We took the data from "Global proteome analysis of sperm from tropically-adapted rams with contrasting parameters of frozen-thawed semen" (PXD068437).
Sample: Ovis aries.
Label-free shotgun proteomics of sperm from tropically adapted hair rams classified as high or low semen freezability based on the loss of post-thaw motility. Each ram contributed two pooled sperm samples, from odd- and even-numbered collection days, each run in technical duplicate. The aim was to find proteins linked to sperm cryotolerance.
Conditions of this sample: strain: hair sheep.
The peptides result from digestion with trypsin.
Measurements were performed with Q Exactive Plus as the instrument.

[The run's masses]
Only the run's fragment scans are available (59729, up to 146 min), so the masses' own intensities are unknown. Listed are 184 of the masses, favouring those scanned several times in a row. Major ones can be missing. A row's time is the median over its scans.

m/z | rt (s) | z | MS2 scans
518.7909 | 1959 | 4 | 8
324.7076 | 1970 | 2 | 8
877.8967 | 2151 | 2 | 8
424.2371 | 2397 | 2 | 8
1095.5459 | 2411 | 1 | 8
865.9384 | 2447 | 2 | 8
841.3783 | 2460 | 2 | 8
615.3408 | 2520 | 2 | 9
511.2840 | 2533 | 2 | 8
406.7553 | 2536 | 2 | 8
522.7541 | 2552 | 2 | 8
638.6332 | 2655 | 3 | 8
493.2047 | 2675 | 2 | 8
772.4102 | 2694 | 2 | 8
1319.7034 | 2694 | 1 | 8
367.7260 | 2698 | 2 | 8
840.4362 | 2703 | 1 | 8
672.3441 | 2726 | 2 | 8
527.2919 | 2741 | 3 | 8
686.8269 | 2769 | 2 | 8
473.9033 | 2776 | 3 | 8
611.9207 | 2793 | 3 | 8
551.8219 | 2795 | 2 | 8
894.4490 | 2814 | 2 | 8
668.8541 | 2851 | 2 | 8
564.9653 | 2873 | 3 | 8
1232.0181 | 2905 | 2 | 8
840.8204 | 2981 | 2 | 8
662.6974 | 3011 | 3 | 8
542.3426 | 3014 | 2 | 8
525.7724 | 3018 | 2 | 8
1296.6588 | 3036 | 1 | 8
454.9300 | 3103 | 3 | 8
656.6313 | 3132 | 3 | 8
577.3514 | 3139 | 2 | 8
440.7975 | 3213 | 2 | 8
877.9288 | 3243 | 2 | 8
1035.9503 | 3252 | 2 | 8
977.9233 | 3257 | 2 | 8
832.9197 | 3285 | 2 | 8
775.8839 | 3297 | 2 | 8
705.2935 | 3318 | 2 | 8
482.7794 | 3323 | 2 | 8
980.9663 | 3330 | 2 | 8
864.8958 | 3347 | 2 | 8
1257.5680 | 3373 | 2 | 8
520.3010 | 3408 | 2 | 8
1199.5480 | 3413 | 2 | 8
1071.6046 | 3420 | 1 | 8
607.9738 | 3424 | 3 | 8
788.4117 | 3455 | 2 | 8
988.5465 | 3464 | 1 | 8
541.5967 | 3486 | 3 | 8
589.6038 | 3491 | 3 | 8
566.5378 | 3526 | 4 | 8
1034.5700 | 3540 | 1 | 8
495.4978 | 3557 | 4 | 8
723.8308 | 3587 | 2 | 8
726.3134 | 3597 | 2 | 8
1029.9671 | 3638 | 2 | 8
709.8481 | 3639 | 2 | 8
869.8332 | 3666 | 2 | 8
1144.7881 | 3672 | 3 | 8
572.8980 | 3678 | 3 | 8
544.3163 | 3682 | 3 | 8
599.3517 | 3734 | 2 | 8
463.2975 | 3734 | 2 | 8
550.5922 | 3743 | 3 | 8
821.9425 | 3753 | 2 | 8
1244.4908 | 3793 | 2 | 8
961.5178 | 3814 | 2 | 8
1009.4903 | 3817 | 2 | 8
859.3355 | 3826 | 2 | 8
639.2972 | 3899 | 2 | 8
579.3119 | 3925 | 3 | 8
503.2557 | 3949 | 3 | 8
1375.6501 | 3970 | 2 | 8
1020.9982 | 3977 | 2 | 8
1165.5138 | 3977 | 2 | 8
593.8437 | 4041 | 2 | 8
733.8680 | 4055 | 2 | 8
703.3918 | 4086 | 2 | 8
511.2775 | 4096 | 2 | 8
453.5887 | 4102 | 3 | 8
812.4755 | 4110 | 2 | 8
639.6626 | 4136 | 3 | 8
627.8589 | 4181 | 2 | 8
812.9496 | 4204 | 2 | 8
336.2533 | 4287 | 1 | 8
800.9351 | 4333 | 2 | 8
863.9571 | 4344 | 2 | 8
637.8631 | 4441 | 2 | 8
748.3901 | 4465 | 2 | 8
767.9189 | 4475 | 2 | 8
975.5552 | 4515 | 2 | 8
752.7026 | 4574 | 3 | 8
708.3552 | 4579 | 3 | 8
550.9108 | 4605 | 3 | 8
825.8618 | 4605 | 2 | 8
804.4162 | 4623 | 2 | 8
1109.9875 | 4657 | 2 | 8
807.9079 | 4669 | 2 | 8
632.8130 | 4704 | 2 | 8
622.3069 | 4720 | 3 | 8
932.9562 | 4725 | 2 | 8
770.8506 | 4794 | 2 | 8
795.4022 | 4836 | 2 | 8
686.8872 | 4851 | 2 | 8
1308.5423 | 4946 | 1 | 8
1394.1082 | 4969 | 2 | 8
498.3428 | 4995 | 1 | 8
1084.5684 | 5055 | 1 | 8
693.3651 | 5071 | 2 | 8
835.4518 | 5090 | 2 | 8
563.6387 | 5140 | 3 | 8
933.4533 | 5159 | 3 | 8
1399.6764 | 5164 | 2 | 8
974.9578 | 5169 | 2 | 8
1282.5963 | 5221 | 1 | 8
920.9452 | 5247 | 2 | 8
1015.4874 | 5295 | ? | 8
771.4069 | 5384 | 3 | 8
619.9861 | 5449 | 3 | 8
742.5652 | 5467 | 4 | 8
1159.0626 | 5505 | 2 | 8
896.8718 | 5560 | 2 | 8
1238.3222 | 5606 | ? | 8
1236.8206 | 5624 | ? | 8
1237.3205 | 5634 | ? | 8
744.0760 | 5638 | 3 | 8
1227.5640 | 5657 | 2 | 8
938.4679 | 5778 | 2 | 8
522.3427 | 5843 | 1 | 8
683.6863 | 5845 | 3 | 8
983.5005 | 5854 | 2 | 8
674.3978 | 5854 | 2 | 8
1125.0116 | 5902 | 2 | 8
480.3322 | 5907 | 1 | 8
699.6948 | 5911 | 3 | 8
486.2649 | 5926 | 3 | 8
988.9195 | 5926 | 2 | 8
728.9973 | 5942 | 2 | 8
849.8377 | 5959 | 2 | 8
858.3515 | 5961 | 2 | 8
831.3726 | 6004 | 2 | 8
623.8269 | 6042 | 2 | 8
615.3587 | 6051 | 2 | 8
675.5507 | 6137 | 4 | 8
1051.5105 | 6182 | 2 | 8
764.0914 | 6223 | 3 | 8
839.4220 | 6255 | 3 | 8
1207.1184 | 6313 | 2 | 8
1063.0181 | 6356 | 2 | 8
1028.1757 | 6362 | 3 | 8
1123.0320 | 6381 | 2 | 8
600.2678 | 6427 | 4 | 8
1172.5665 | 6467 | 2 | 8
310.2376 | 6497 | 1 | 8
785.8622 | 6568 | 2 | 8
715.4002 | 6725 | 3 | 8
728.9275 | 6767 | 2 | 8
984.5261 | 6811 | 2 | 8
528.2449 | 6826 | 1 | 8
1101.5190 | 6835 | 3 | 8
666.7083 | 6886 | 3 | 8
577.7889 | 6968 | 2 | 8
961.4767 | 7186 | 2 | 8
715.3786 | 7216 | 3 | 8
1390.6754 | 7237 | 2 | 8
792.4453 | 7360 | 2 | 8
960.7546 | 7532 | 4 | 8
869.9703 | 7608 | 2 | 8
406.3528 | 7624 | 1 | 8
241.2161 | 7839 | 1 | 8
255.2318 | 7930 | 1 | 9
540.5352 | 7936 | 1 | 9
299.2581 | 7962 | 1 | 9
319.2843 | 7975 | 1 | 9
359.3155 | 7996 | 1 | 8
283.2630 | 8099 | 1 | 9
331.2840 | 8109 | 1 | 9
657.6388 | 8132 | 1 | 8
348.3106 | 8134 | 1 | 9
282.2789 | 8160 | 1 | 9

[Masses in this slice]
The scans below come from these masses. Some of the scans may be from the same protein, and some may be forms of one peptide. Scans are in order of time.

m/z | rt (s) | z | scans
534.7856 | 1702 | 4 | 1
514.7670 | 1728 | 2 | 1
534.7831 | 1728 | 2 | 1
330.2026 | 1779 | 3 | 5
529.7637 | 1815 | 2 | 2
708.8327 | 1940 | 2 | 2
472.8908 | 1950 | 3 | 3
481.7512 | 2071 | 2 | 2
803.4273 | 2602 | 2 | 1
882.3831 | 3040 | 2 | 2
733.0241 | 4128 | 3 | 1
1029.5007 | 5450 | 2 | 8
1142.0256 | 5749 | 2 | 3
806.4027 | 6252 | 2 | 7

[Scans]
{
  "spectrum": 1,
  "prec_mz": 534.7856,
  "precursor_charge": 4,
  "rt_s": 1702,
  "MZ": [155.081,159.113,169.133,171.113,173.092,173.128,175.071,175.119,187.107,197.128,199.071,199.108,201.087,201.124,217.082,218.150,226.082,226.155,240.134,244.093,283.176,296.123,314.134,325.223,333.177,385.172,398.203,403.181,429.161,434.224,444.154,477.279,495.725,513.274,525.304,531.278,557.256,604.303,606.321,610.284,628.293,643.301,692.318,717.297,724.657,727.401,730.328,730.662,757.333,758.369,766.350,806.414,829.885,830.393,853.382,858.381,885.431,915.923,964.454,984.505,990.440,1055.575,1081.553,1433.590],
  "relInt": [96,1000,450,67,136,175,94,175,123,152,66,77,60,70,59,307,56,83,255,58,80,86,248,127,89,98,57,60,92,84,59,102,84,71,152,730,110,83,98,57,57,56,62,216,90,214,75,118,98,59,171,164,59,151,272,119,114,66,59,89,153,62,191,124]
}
What each peak is: 218.150 is y2 | 333.177 is y3 | 434.224 is y4 | 531.278 is y5 | 727.401 is y7 | 1055.575 is y10 | 806.414 is y15^2 | 201.087 is b2 | 525.304 is b5 | 1081.553 is b10 | 201.124 is y2-NH3 | 173.092 is a2 | 296.123 is int. PTD-H2O | 314.134 is int. PTD | 325.223 is int. KPV | 385.172 is int. PTDA | 429.161 is int. PTDD | 557.256 is int. PTDDK | 628.293 is int. PTDDKA
Suggested sequence: AEKPVPTDDKAEKPVPTDAK
Certainty: 0.90
Other possibilities: none in contention

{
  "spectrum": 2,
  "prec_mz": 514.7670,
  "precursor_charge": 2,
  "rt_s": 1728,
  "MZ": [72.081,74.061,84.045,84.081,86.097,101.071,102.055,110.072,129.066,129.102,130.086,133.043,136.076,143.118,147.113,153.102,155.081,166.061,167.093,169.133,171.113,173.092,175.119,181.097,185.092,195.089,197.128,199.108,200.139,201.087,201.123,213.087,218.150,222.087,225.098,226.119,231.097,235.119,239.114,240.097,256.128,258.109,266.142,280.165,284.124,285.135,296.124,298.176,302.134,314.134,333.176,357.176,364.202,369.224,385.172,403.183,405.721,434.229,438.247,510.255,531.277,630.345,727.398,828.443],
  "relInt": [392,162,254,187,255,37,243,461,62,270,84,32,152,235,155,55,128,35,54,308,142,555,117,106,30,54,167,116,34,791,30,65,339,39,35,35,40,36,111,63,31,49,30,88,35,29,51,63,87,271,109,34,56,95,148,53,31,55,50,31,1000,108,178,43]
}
What each peak is: 147.113 is y1 | 218.150 is y2 | 333.176 is y3 | 434.229 is y4 | 531.277 is y5 | 266.142 is y5^2 | 630.345 is y6 | 727.398 is y7 | 364.202 is y7^2 | 828.443 is y8 | 201.087 is b2 | 302.134 is b3 | 129.102 is y1-H2O | 130.086 is y1-NH3 | 200.139 is y2-H2O | 201.123 is y2-NH3 | 405.721 is y8-H2O^2 | 284.124 is b3-H2O | 173.092 is a2 | 169.133 is int. PV-CO | 171.113 is int. TP-CO | 181.097 is int. TP-H2O | 197.128 is int. PV | 199.108 is int. TP | 213.087 is int. ET-H2O | 231.097 is int. ET | 280.165 is int. TPV-H2O | 296.124 is int. PTD-H2O | 298.176 is int. TPV | 314.134 is int. PTD | 385.172 is int. PTDA | 510.255 is int. PVPTD | 72.081 is immonium V | 74.061 is immonium T | 84.045 is immonium E-H2O | 84.081 is immonium K-NH3 | 102.055 is immonium E
Suggested sequence: AETPVPTDAK
Certainty: 0.99
Other possibilities: none in contention

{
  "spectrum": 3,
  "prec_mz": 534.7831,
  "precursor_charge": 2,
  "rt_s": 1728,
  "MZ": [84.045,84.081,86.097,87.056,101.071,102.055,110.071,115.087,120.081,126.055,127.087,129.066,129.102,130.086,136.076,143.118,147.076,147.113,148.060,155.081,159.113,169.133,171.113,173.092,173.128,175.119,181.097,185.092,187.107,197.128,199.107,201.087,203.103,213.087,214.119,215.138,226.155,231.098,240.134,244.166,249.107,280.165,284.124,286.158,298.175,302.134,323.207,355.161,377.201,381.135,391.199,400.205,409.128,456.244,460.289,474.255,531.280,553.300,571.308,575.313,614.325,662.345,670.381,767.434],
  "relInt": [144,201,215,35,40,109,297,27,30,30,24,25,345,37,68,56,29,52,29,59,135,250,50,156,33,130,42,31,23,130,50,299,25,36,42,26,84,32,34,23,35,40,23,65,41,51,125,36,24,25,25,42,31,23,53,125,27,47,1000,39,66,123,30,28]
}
What each peak is: 148.060 is y1 | 249.107 is y2 | 377.201 is y3 | 474.255 is y4 | 571.308 is y5 | 286.158 is y5^2 | 670.381 is y6 | 767.434 is y7 | 201.087 is b2 | 302.134 is b3 | 231.098 is y2-H2O | 456.244 is y4-H2O | 553.300 is y5-H2O | 284.124 is b3-H2O | 173.092 is a2 | 280.165 is int. TPV-H2O | 298.175 is int. TPV | 323.207 is int. PPK | 84.045 is immonium E-H2O | 84.081 is immonium K-NH3 | 102.055 is immonium E
Suggested sequence: AETPVPPKTE
Certainty: 0.99
Other possibilities: none in contention

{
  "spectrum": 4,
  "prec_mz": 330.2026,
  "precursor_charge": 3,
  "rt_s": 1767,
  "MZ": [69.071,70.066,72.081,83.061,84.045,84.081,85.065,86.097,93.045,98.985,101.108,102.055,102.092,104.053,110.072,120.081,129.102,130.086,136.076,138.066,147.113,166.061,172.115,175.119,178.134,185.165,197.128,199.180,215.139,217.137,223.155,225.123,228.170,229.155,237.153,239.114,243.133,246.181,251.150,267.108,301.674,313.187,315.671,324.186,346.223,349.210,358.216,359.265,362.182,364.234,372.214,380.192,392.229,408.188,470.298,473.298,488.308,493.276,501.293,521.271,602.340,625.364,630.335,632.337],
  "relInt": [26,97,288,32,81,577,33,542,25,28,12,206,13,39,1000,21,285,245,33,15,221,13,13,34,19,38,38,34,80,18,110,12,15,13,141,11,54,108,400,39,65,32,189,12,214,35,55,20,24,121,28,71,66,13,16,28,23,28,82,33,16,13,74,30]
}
What each peak is: 147.113 is y1 | 246.181 is y2 | 359.265 is y3 | 488.308 is y4 | 625.364 is y5 | 313.187 is y5^2 | 251.150 is b2 | 364.234 is b3 | 501.293 is b4 | 630.335 is b5 | 315.671 is b5^2 | 372.214 is b6^2 | 129.102 is y1-H2O | 130.086 is y1-NH3 | 228.170 is y2-H2O | 229.155 is y2-NH3 | 470.298 is y4-H2O | 346.223 is b3-H2O | 223.155 is a2 | 473.298 is a4 | 602.340 is a5 | 215.139 is int. EI-CO | 225.123 is int. EI-H2O | 239.114 is int. HE-CO | 243.133 is int. EI | 267.108 is int. HE | 362.182 is int. LHE-H2O | 380.192 is int. LHE | 493.276 is int. LLHE | 72.081 is immonium V | 84.045 is immonium E-H2O | 84.081 is immonium K-NH3 | 86.097 is immonium L/I | 101.108 is immonium K | 102.055 is immonium E | 110.072 is immonium H
Suggested sequence: HLLHEIVK
Certainty: 0.99
Other possibilities: none in contention

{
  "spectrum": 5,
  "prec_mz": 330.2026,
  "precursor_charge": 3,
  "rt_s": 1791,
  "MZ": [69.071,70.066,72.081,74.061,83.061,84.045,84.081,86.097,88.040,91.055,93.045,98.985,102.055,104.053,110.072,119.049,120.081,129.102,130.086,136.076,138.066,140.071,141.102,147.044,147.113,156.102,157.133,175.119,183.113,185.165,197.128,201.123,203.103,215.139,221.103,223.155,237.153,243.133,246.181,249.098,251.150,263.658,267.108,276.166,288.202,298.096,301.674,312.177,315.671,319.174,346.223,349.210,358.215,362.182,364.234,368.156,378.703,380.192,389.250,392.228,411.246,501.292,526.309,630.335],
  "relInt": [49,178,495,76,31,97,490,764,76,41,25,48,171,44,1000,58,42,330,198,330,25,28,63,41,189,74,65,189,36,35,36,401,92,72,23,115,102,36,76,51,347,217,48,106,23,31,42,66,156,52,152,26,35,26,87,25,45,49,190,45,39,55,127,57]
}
The same precursor as scan 4 and at about the same time. The peaks in common include scan 4's b2, b3, b4, b5, b5^2, y1 and y2.
What each peak is: 147.113 is y1 | 74.061 is y1^2 | 246.181 is y2 | 251.150 is b2 | 364.234 is b3 | 501.292 is b4 | 630.335 is b5 | 315.671 is b5^2 | 129.102 is y1-H2O | 130.086 is y1-NH3 | 346.223 is b3-H2O | 223.155 is a2 | 215.139 is int. EI-CO | 243.133 is int. EI | 249.098 is int. HE-H2O | 267.108 is int. HE | 362.182 is int. LHE-H2O | 380.192 is int. LHE | 72.081 is immonium V | 84.045 is immonium E-H2O | 84.081 is immonium K-NH3 | 86.097 is immonium L/I | 102.055 is immonium E | 110.072 is immonium H
Suggested sequence: HLLHEIVK
Certainty: 0.99
Other possibilities: none in contention

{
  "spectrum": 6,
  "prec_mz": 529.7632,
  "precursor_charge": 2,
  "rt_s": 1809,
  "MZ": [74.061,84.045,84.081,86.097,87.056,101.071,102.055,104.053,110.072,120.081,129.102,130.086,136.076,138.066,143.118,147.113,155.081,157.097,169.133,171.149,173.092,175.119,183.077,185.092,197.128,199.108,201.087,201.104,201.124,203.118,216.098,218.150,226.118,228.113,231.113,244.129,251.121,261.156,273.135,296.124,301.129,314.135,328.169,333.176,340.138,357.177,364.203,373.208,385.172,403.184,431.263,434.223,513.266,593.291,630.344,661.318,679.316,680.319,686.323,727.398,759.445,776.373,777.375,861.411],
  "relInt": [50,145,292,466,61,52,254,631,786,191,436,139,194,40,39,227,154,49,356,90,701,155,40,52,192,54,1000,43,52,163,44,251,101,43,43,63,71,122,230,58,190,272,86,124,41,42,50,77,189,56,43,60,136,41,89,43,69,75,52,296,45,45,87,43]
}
What each peak is: 147.113 is y1 | 218.150 is y2 | 333.176 is y3 | 434.223 is y4 | 630.344 is y6 | 727.398 is y7 | 364.203 is y7^2 | 201.087 is b2 | 129.102 is y1-H2O | 130.086 is y1-NH3 | 201.124 is y2-NH3 | 513.266 is y5-H2O | 183.077 is b2-H2O | 173.092 is a2 | 296.124 is int. PTD-H2O | 314.135 is int. PTD | 328.169 is int. MPV | 385.172 is int. PTDA | 74.061 is immonium T | 84.045 is immonium E-H2O | 84.081 is immonium K-NH3 | 102.055 is immonium E | 104.053 is immonium M
Suggested sequence: AEMPVPTDAK
Certainty: 0.99
Other possibilities: none in contention

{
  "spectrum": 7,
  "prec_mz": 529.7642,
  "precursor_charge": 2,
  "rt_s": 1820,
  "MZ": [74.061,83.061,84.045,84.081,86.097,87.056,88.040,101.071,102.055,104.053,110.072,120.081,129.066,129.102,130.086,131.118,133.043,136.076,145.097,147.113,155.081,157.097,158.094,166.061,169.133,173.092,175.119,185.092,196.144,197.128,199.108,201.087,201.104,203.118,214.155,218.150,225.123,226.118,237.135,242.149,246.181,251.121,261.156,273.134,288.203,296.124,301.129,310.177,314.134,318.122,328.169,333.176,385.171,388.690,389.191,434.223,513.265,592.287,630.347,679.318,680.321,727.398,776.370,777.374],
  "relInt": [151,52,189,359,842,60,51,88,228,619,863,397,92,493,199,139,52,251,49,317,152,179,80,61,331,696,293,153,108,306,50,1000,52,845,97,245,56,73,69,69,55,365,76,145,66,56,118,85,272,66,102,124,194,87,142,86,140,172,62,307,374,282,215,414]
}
The same precursor as scan 6 and at about the same time. Recurring here: that scan's b2, y1, y2, y3, y4, y6 and y7.
What each peak is: 147.113 is y1 | 218.150 is y2 | 333.176 is y3 | 434.223 is y4 | 630.347 is y6 | 727.398 is y7 | 201.087 is b2 | 129.102 is y1-H2O | 130.086 is y1-NH3 | 513.265 is y5-H2O | 173.092 is a2 | 296.124 is int. PTD-H2O | 314.134 is int. PTD | 328.169 is int. MPV | 385.171 is int. PTDA | 74.061 is immonium T | 84.045 is immonium E-H2O | 84.081 is immonium K-NH3 | 88.040 is immonium D | 102.055 is immonium E | 104.053 is immonium M
Suggested sequence: AEMPVPTDAK
Certainty: 0.99
Other possibilities: none in contention

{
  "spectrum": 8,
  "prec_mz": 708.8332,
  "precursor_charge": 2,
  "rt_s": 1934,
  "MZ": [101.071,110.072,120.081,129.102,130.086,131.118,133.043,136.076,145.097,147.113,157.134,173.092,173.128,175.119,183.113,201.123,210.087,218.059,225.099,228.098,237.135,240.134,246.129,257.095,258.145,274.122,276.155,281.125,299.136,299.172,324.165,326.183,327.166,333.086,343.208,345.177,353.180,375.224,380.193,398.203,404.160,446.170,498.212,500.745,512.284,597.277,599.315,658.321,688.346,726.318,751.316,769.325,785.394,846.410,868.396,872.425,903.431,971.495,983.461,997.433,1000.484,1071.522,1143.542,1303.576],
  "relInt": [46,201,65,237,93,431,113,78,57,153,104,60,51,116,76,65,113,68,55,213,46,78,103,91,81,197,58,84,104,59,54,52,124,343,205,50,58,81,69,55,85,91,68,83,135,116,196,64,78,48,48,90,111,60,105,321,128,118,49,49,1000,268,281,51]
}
What each peak is: 147.113 is y1 | 276.155 is y2 | 375.224 is y3 | 512.284 is y4 | 599.315 is y5 | 785.394 is y6 | 872.425 is y7 | 971.495 is y8 | 1143.542 is y10 | 1303.576 is y11 | 274.122 is b2 | 446.170 is b4 | 129.102 is y1-H2O | 130.086 is y1-NH3 | 258.145 is y2-H2O | 246.129 is a2 | 324.165 is int. SHV | 333.086 is int. C[+57.0215]GD | 498.212 is int. SWSH | 110.072 is immonium H | 133.043 is immonium C(cam)
Suggested sequence: LC[+57.0215]GDVSWSHVEK
Certainty: 0.99
Other possibilities: none in contention

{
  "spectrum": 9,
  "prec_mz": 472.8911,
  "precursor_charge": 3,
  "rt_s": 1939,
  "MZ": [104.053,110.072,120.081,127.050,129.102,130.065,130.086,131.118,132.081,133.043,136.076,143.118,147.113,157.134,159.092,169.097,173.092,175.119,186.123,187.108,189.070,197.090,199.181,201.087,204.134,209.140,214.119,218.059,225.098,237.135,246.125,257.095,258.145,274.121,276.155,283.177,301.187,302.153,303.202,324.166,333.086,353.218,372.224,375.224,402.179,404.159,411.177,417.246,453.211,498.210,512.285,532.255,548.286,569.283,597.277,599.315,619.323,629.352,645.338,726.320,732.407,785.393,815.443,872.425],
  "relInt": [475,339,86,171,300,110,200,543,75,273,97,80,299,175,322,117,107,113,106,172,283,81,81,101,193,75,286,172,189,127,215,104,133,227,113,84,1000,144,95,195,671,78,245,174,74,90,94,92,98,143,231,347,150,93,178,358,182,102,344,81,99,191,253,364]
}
The same neutral mass as scan 8, at another charge and at about the same time. The peaks in common include scan 8's b2, y1, y2, y3, y4, y5, y6 and y7.
What each peak is: 147.113 is y1 | 276.155 is y2 | 375.224 is y3 | 512.285 is y4 | 599.315 is y5 | 785.393 is y6 | 872.425 is y7 | 274.121 is b2 | 129.102 is y1-H2O | 130.086 is y1-NH3 | 258.145 is y2-H2O | 246.125 is a2 | 324.166 is int. SHV | 333.086 is int. C[+57.0215]GD | 411.177 is int. WSH | 453.211 is int. SHVE | 498.210 is int. SWSH | 110.072 is immonium H | 133.043 is immonium C(cam) | 159.092 is immonium W
Suggested sequence: LC[+57.0215]GDVSWSHVEK
Certainty: 0.99
Other possibilities: none in contention
Apparently also in the isolation window: MGIIC[+57.0215]APGK, 2+, precursor 473.75. Ions: 189.070 is b2 | 204.134 is y2 | 301.187 is y3 | 302.153 is b3 | 372.224 is y4 | 532.255 is y5 | 645.338 is y6 | 815.443 is y8

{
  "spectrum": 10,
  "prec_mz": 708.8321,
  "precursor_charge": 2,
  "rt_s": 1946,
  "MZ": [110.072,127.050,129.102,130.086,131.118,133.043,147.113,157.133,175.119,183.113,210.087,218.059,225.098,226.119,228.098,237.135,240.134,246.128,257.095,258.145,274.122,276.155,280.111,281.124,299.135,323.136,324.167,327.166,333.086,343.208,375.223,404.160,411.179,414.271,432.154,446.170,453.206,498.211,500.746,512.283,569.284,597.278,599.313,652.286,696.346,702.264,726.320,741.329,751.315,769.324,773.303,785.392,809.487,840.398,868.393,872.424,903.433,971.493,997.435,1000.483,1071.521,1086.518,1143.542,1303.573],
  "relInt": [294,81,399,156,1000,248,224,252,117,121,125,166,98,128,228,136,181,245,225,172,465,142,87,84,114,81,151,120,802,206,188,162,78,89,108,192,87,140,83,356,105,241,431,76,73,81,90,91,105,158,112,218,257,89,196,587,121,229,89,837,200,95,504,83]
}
The same neutral mass as scan 9, in a different charge state and at about the same time. Shared peaks include that scan's b2, y1, y2, y3, y4, y5, y6 and y7.
What each peak is: 147.113 is y1 | 276.155 is y2 | 375.223 is y3 | 512.283 is y4 | 599.313 is y5 | 785.392 is y6 | 872.424 is y7 | 971.493 is y8 | 1086.518 is y9 | 1143.542 is y10 | 1303.573 is y11 | 652.286 is y11^2 | 274.122 is b2 | 446.170 is b4 | 129.102 is y1-H2O | 130.086 is y1-NH3 | 258.145 is y2-H2O | 246.128 is a2 | 324.167 is int. SHV | 333.086 is int. C[+57.0215]GD | 411.179 is int. WSH | 432.154 is int. C[+57.0215]GDV | 453.206 is int. SHVE | 498.211 is int. SWSH | 110.072 is immonium H | 133.043 is immonium C(cam)
Suggested sequence: LC[+57.0215]GDVSWSHVEK
Certainty: 0.99
Other possibilities: none in contention

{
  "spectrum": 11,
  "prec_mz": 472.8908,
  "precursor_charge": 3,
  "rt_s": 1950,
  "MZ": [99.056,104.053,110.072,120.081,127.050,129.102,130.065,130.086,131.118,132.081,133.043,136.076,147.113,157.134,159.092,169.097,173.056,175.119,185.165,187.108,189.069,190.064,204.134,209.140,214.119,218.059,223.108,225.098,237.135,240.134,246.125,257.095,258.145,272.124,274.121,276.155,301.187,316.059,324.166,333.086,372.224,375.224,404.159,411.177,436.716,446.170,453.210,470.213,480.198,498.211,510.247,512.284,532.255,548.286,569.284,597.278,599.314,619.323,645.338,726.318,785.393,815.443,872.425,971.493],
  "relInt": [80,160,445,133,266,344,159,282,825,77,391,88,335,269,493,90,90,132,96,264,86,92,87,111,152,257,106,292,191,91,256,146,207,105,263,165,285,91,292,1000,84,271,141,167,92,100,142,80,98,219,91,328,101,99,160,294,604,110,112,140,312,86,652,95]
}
The same precursor as scan 9 and at about the same time. The peaks in common include scan 9's b2, y1, y2, y3, y4, y5, y6 and y7.
What each peak is: 147.113 is y1 | 276.155 is y2 | 375.224 is y3 | 512.284 is y4 | 599.314 is y5 | 785.393 is y6 | 872.425 is y7 | 436.716 is y7^2 | 971.493 is y8 | 274.121 is b2 | 446.170 is b4 | 129.102 is y1-H2O | 130.086 is y1-NH3 | 258.145 is y2-H2O | 246.125 is a2 | 272.124 is int. GDV | 324.166 is int. SHV | 333.086 is int. C[+57.0215]GD | 411.177 is int. WSH | 453.210 is int. SHVE | 498.211 is int. SWSH | 510.247 is int. WSHV | 110.072 is immonium H | 133.043 is immonium C(cam) | 159.092 is immonium W
Suggested sequence: LC[+57.0215]GDVSWSHVEK
Certainty: 0.99
Other possibilities: none in contention
Apparently also in the isolation window: MGIIC[+57.0215]APGK, 2+, precursor 473.75. Ions: 189.069 is b2 | 204.134 is y2 | 301.187 is y3 | 372.224 is y4 | 532.255 is y5 | 645.338 is y6 | 815.443 is y8

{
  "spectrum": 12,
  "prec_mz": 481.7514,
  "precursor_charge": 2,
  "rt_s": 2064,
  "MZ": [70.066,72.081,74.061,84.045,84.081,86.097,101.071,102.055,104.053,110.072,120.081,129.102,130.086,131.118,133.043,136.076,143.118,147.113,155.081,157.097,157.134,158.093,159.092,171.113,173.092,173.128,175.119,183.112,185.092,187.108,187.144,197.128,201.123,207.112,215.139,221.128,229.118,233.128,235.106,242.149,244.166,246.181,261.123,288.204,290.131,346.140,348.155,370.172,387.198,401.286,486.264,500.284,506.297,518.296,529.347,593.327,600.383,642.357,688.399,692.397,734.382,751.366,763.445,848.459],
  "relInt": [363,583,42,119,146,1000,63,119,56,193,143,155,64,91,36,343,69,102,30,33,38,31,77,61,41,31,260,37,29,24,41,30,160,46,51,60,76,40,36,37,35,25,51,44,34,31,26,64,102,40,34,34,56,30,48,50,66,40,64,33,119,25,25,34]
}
What each peak is: 175.119 is y1 | 387.198 is y3 | 500.284 is y4 | 734.382 is y6 | 229.118 is b2 | 158.093 is y1-NH3 | 370.172 is y3-NH3 | 201.123 is a2 | 207.112 is int. SF-CO | 235.106 is int. SF | 70.066 is immonium P | 72.081 is immonium V | 84.045 is immonium E-H2O | 86.097 is immonium L/I | 102.055 is immonium E | 120.081 is immonium F
Suggested sequence: VESFIPDR
Certainty: 0.90
Other possibilities: none in contention

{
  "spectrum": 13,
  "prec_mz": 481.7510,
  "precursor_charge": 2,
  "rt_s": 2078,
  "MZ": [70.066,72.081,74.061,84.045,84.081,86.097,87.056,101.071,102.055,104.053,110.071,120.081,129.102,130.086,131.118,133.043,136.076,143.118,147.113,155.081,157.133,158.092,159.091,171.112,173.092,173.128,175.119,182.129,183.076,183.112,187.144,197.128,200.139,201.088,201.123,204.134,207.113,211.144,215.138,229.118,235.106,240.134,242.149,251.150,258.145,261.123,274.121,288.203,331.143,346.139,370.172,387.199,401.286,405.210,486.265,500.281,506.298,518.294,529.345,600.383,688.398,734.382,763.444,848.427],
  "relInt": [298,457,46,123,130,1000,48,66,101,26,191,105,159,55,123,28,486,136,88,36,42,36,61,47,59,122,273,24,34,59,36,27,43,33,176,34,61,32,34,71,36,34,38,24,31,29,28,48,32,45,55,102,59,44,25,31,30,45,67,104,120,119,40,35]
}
The same precursor as scan 12 and at about the same time. Recurring here: that scan's b2, y1, y3, y4 and y6.
What each peak is: 175.119 is y1 | 387.199 is y3 | 500.281 is y4 | 734.382 is y6 | 229.118 is b2 | 158.092 is y1-NH3 | 370.172 is y3-NH3 | 201.123 is a2 | 207.113 is int. SF-CO | 211.144 is int. IP | 235.106 is int. SF | 70.066 is immonium P | 72.081 is immonium V | 84.045 is immonium E-H2O | 86.097 is immonium L/I | 102.055 is immonium E | 120.081 is immonium F
Suggested sequence: VESFIPDR
Certainty: 0.95
Other possibilities: none in contention

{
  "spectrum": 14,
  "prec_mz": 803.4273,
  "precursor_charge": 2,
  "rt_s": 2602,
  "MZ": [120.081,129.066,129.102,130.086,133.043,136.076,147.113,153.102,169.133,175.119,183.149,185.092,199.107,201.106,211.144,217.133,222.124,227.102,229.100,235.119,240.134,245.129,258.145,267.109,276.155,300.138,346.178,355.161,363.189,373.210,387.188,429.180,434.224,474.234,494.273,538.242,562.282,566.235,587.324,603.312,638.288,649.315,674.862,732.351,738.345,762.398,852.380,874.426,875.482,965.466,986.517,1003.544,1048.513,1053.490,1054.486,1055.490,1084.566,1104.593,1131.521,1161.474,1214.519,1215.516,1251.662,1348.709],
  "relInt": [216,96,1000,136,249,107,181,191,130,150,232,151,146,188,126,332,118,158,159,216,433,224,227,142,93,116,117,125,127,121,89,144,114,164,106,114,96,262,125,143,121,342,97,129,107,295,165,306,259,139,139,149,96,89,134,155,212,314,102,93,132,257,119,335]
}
What each peak is: 147.113 is y1 | 276.155 is y2 | 363.189 is y3 | 434.224 is y4 | 562.282 is y5 | 649.315 is y6 | 762.398 is y7 | 875.482 is y8 | 1003.544 is y9 | 1104.593 is y10 | 1251.662 is y11 | 1348.709 is y12 | 674.862 is y12^2 | 258.145 is b2 | 603.312 is b5 | 129.102 is y1-H2O | 130.086 is y1-NH3 | 986.517 is y9-NH3 | 240.134 is b2-H2O | 346.178 is int. PFT | 474.234 is int. PFTQ | 120.081 is immonium F
Suggested sequence: EKPFTQLLSQASEK
Certainty: 0.99
Other possibilities: none in contention
Apparently also in the isolation window: SAVAGDHVDLTTC[+57.0215]PLAAEAQQEK, 3+, precursor 804.39. Ions: 638.288 is b7 | 732.351 is y6 | 852.380 is b9 | 874.426 is y8 | 965.466 is b10 | 1084.566 is y10

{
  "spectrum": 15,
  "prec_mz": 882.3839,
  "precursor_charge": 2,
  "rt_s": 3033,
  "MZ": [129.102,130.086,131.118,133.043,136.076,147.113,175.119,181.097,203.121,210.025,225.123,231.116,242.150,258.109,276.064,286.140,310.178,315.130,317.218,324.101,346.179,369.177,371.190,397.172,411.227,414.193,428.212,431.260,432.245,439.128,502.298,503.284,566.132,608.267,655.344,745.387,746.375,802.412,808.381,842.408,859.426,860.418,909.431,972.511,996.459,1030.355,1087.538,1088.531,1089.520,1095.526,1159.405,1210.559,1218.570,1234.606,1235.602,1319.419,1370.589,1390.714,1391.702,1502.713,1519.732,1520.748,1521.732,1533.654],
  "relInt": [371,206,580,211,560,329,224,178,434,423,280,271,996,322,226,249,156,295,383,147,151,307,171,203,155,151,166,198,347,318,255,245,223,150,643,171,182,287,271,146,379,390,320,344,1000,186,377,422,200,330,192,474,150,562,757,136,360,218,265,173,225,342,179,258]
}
What each peak is: 175.119 is y1 | 608.267 is y4 | 808.381 is y6 | 909.431 is y7 | 996.459 is y8 | 1095.526 is y9 | 1210.559 is y10 | 1370.589 is y11 | 1533.654 is y12 | 231.116 is b2 | 203.121 is a2 | 439.128 is int. YC[+57.0215]D | 133.043 is immonium C(cam) | 136.076 is immonium Y
Suggested sequence: MVYC[+57.0215]DVSTSLC[+57.0215]C[+57.0215]IR
Certainty: 0.99
Other possibilities: none in contention
Apparently also in the isolation window: IQEGVFDINNEANGIK, 2+, precursor 880.94. Ions: 147.113 is y1 | 242.150 is b2 | 317.218 is y3 | 371.190 is b3 | 428.212 is b4 | 431.260 is y4 | 502.298 is y5 | 745.387 is y7 | 859.426 is y8 | 972.511 is y9 | 1087.538 is y10 | 1234.606 is y11 | 1519.732 is y14

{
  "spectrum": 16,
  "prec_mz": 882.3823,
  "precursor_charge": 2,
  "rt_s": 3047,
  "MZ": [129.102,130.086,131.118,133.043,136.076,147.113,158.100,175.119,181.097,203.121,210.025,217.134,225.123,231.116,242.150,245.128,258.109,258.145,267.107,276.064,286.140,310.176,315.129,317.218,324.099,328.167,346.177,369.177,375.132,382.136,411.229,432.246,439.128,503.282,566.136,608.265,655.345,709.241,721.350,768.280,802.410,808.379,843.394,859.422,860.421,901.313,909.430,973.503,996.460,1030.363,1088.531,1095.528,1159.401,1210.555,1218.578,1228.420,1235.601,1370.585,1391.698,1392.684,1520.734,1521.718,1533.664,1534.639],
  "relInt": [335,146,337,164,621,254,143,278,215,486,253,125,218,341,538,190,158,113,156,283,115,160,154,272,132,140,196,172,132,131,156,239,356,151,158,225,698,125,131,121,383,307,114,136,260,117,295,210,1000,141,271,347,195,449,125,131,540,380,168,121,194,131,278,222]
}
The same precursor as scan 15 and at about the same time. Recurring here: that scan's y1, y4, y6, y7, y8, y9, y10 and y11.
What each peak is: 175.119 is y1 | 608.265 is y4 | 721.350 is y5 | 808.379 is y6 | 909.430 is y7 | 996.460 is y8 | 1095.528 is y9 | 1210.555 is y10 | 1370.585 is y11 | 231.116 is b2 | 203.121 is a2 | 375.132 is int. C[+57.0215]DV | 439.128 is int. YC[+57.0215]D | 133.043 is immonium C(cam) | 136.076 is immonium Y
Suggested sequence: MVYC[+57.0215]DVSTSLC[+57.0215]C[+57.0215]IR
Certainty: 0.99
Other possibilities: none in contention

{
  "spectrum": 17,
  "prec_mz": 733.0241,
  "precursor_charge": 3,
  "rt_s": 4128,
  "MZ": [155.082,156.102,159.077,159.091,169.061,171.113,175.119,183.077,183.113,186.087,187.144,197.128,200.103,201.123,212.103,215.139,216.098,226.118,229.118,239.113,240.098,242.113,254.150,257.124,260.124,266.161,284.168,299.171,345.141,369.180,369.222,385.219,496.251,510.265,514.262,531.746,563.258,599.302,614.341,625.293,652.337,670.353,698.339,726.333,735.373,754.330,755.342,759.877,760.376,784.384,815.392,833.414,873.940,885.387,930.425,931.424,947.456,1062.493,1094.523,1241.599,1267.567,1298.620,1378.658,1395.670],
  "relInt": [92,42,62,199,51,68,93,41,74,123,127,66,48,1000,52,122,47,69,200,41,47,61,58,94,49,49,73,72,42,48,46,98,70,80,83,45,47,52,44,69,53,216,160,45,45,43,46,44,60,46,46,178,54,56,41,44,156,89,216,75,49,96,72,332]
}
What each peak is: 284.168 is y2 | 385.219 is y3 | 514.262 is y4 | 670.353 is y6 | 833.414 is y7 | 947.456 is y8 | 1094.523 is y9 | 1241.599 is y10 | 1298.620 is y11 | 1395.670 is y12 | 698.339 is y12^2 | 229.118 is b2 | 266.161 is y2-H2O | 496.251 is y4-H2O | 652.337 is y6-H2O | 930.425 is y8-NH3 | 369.180 is b4-H2O | 784.384 is b8-H2O | 201.123 is a2 | 155.082 is int. PG | 159.077 is int. TG | 187.144 is int. IT-CO | 197.128 is int. IT-H2O | 212.103 is int. NP | 215.139 is int. IT | 239.113 is int. TH | 242.113 is int. TGT-H2O | 260.124 is int. TGT | 563.258 is int. PGFFN | 931.424 is y8-NH3+i
Suggested sequence: DITGTLSNPGFFNYGVETHK
Certainty: 0.99
Other possibilities: none in contention

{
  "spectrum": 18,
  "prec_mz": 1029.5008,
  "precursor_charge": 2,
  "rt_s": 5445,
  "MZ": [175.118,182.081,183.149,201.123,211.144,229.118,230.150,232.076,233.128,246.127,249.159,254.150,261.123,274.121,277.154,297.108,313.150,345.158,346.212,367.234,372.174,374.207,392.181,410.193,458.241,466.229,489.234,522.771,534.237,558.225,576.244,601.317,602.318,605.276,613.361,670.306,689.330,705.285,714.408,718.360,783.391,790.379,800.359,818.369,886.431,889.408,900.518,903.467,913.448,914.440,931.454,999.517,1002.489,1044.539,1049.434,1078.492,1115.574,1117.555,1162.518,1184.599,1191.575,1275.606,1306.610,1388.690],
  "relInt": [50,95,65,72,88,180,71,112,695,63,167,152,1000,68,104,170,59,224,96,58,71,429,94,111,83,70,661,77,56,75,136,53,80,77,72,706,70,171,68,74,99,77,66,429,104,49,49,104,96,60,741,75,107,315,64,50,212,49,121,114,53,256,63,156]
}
What each peak is: 182.081 is y1 | 297.108 is y2 | 410.193 is y3 | 670.306 is y5 | 783.391 is y6 | 576.244 is b5 | 705.285 is b6 | 818.369 is b7 | 931.454 is b8 | 466.229 is b8^2 | 1044.539 is b9 | 522.771 is b9^2 | 1115.574 is b10 | 1275.606 is b11 | 1388.690 is b12 | 392.181 is y3-H2O | 800.359 is b7-H2O | 913.448 is b8-H2O | 790.379 is a7 | 183.149 is int. LP-CO | 201.123 is int. ID-CO | 211.144 is int. LP | 229.118 is int. ID | 230.150 is int. TK | 232.076 is int. AC[+57.0215] | 233.128 is int. PY-CO | 246.127 is int. C[+57.0215]L-CO | 249.159 is int. YI-CO | 261.123 is int. PY | 274.121 is int. C[+57.0215]L | 277.154 is int. YI | 345.158 is int. IAC[+57.0215] | 372.174 is int. EEL | 374.207 is int. LPY | 458.241 is int. IIAC[+57.0215] | 489.234 is int. PYID | 534.237 is int. C[+57.0215]LPY
Suggested sequence: GC[+57.0215]TKEELIIAC[+57.0215]LPYIDY
Certainty: 0.99
Other possibilities: none in contention

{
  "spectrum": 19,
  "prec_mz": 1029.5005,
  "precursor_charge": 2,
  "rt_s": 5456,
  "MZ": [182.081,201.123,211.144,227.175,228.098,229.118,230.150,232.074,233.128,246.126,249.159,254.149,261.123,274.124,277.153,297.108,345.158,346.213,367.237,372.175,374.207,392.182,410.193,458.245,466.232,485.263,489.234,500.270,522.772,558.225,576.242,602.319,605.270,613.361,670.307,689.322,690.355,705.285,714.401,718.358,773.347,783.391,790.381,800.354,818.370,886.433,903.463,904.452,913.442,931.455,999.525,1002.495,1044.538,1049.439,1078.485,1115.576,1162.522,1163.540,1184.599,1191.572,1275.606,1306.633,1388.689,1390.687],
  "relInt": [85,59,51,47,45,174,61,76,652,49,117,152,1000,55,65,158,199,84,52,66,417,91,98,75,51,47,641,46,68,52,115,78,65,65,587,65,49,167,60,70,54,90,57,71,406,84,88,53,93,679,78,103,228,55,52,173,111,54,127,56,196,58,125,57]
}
Same precursor as scan 18 and at about the same time. Shared peaks include that scan's b10, b11, b12, y1, y2, y3, y5 and y6.
What each peak is: 182.081 is y1 | 297.108 is y2 | 410.193 is y3 | 670.307 is y5 | 783.391 is y6 | 576.242 is b5 | 705.285 is b6 | 818.370 is b7 | 931.455 is b8 | 466.232 is b8^2 | 1044.538 is b9 | 522.772 is b9^2 | 1115.576 is b10 | 1275.606 is b11 | 1388.689 is b12 | 392.182 is y3-H2O | 800.354 is b7-H2O | 913.442 is b8-H2O | 790.381 is a7 | 903.463 is a8 | 345.158 is int. IAC[+57.0215] | 372.175 is int. EEL | 374.207 is int. LPY | 458.245 is int. IIAC[+57.0215] | 485.263 is int. EELI | 489.234 is int. PYID | 500.270 is int. KEEL
Suggested sequence: GC[+57.0215]TKEELIIAC[+57.0215]LPYIDY
Certainty: 0.99
Other possibilities: none in contention

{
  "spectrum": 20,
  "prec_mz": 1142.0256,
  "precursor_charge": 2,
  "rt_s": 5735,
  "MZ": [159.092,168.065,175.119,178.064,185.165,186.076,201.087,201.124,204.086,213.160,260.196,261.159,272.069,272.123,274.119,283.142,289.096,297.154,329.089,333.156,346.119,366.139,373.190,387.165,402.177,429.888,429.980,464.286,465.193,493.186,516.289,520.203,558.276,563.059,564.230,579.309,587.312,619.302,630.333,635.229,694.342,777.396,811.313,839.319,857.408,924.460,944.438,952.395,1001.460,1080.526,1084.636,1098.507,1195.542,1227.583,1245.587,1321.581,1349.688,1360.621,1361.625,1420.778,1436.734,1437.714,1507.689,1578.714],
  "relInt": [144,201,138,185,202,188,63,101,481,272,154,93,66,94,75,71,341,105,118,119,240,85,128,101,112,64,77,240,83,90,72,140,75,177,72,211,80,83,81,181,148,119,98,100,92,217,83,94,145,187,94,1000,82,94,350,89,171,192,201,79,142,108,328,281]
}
What each peak is: 260.196 is y2 | 464.286 is y4 | 579.309 is y5 | 694.342 is y6 | 857.408 is y7 | 944.438 is y8 | 1001.460 is y9 | 1098.507 is y10 | 1245.587 is y11 | 1360.621 is y12 | 1507.689 is y13 | 1578.714 is y14 | 213.160 is b2 | 373.190 is b3 | 558.276 is b5 | 1227.583 is y11-H2O | 1321.581 is b12-H2O | 185.165 is a2 | 261.159 is int. FL | 289.096 is int. C[+57.0215]Q | 333.156 is int. QGF | 346.119 is int. C[+57.0215]QG | 493.186 is int. C[+57.0215]QGF | 520.203 is int. PGSYD | 635.229 is int. PGSYDD | 1361.625 is y12+i
Suggested sequence: VLC[+57.0215]QGFAFDFPGSYDDGFLK
Certainty: 0.99
Other possibilities: none in contention

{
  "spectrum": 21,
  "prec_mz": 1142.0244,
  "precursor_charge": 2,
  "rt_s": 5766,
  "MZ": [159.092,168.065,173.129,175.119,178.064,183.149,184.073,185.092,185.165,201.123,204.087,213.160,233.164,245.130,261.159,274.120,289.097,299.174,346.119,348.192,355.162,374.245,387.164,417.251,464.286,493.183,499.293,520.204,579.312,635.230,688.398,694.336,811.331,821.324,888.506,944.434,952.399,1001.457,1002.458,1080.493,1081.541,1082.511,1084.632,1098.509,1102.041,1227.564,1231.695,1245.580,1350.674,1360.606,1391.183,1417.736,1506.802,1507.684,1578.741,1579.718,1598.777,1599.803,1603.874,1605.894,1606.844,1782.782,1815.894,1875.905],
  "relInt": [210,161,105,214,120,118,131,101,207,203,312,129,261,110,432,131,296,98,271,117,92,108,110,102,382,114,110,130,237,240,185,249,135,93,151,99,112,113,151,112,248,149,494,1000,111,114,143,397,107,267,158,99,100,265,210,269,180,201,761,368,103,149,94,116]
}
The same precursor as scan 20. Shared peaks include that scan's y5, y6, y8, y9, y10, y11, y12 and y13.
What each peak is: 464.286 is y4 | 579.312 is y5 | 694.336 is y6 | 944.434 is y8 | 1001.457 is y9 | 1098.509 is y10 | 1245.580 is y11 | 1360.606 is y12 | 1507.684 is y13 | 1782.782 is y16 | 213.160 is b2 | 1080.493 is y10-H2O | 1227.564 is y11-H2O | 185.165 is a2 | 346.119 is int. C[+57.0215]QG | 493.183 is int. C[+57.0215]QGF | 520.204 is int. PGSYD | 635.230 is int. PGSYDD
Suggested sequence: VLC[+57.0215]QGFAFDFPGSYDDGFLK
Certainty: 0.99
Other possibilities: none in contention

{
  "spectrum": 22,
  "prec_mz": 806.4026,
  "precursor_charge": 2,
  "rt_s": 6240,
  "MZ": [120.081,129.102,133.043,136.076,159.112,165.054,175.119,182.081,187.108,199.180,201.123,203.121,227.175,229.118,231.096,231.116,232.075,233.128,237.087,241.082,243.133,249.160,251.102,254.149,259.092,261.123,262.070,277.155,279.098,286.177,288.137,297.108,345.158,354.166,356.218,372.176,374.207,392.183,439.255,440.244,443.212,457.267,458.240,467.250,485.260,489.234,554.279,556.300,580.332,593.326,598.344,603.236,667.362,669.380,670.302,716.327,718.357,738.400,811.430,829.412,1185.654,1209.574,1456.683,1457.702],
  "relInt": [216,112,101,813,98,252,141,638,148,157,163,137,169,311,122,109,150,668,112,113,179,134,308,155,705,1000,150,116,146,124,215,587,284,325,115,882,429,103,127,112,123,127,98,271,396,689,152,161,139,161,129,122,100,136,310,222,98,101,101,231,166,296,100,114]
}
Relative to scan 19, the neutral mass is about 446.20 Da lighter. The peaks in common include scan 19's y1, y2 and y5. Shifted by that mass: that scan's b6 to 259.092 (b2 here), b7 to 372.176 (b3 here), b8 to 485.260 (b4 here), b9 to 598.344 (b5 here), b10 to 669.380 (b6 here).
What each peak is: 182.081 is y1 | 297.108 is y2 | 670.302 is y5 | 259.092 is b2 | 372.176 is b3 | 485.260 is b4 | 598.344 is b5 | 669.380 is b6 | 829.412 is b7 | 279.098 is y2-H2O | 392.183 is y3-H2O | 241.082 is b2-H2O | 354.166 is b3-H2O | 467.250 is b4-H2O | 580.332 is b5-H2O | 231.096 is a2 | 457.267 is a4 | 345.158 is int. IAC[+57.0215] | 356.218 is int. ELI | 374.207 is int. LPY | 458.240 is int. IIAC[+57.0215] | 489.234 is int. PYID | 133.043 is immonium C(cam) | 136.076 is immonium Y
Suggested sequence: EELIIAC[+57.0215]LPYIDY
Certainty: 0.99
Other possibilities: none in contention

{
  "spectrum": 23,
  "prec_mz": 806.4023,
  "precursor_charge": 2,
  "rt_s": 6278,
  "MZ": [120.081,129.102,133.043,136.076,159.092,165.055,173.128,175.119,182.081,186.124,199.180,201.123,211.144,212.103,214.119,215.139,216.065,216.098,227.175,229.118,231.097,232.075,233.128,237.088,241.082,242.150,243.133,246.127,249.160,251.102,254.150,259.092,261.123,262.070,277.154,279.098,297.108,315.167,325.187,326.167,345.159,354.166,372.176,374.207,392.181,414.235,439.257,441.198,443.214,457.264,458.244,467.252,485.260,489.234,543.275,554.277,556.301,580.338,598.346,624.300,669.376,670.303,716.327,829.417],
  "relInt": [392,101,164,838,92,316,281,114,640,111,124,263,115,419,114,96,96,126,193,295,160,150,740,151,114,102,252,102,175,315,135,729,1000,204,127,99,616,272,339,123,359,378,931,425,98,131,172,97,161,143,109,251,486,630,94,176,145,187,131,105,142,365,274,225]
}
Same precursor as scan 22. The peaks in common include that scan's b3, b4, b5, b6, b7, y1, y2 and y5.
What each peak is: 182.081 is y1 | 297.108 is y2 | 670.303 is y5 | 259.092 is b2 | 372.176 is b3 | 485.260 is b4 | 598.346 is b5 | 669.376 is b6 | 829.417 is b7 | 279.098 is y2-H2O | 392.181 is y3-H2O | 241.082 is b2-H2O | 354.166 is b3-H2O | 467.252 is b4-H2O | 580.338 is b5-H2O | 231.097 is a2 | 457.264 is a4 | 345.159 is int. IAC[+57.0215] | 374.207 is int. LPY | 458.244 is int. IIAC[+57.0215] | 489.234 is int. PYID | 133.043 is immonium C(cam) | 136.076 is immonium Y
Suggested sequence: EELIIAC[+57.0215]LPYIDY
Certainty: 0.99
Other possibilities: none in contention

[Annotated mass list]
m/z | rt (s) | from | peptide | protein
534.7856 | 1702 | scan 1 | AEKPVPTDDKAEKPVPTDAK | Uncharacterized protein (A0AC11DWU9)
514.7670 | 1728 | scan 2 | AETPVPTDAK | Uncharacterized protein (A0AC11DWU9)
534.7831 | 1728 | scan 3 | AETPVPPKTE | Uncharacterized protein (A0AC11DWU9)
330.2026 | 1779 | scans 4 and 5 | HLLHEIVK | INSL6
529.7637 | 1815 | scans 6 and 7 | AEMPVPTDAK | Uncharacterized protein (A0AC11DWU9)
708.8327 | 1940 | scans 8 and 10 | LC[+57.0215]GDVSWSHVEK | INSL6
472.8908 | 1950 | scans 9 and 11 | LC[+57.0215]GDVSWSHVEK | INSL6
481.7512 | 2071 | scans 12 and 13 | VESFIPDR | INSL6
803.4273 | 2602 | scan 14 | EKPFTQLLSQASEK | INSL6
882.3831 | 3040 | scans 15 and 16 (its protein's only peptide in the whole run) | MVYC[+57.0215]DVSTSLC[+57.0215]C[+57.0215]IR | Uncharacterized protein (A0AC11EMP9) (rests on one peptide)
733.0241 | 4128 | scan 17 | DITGTLSNPGFFNYGVETHK | NQO2
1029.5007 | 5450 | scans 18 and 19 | GC[+57.0215]TKEELIIAC[+57.0215]LPYIDY | INSL6
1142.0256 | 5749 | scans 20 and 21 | VLC[+57.0215]QGFAFDFPGSYDDGFLK | NQO2
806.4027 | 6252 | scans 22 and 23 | EELIIAC[+57.0215]LPYIDY | INSL6

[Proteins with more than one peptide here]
- Scans 1, 2, 3, 6 and 7: 4 peptides of Uncharacterized protein (LOC101111693, A0AC11DWU9). These scans cover residues 731-770 and 781-790 of its 790 residues.
- Scans 4, 5, 8, 9, 10, 11, 12, 13, 14, 18, 19, 22 and 23: 6 peptides of Insulin like 6 (INSL6, A0AC11B8L6). These scans cover residues 33-74 and 180-196 of its 205 residues.
- Scans 17, 20 and 21: 2 peptides of N-ribosyldihydronicotinamide:quinone dehydrogenase 2 (NQO2, A0AC11CX55). These scans cover residues 55-74 and 120-139 of its 231 residues.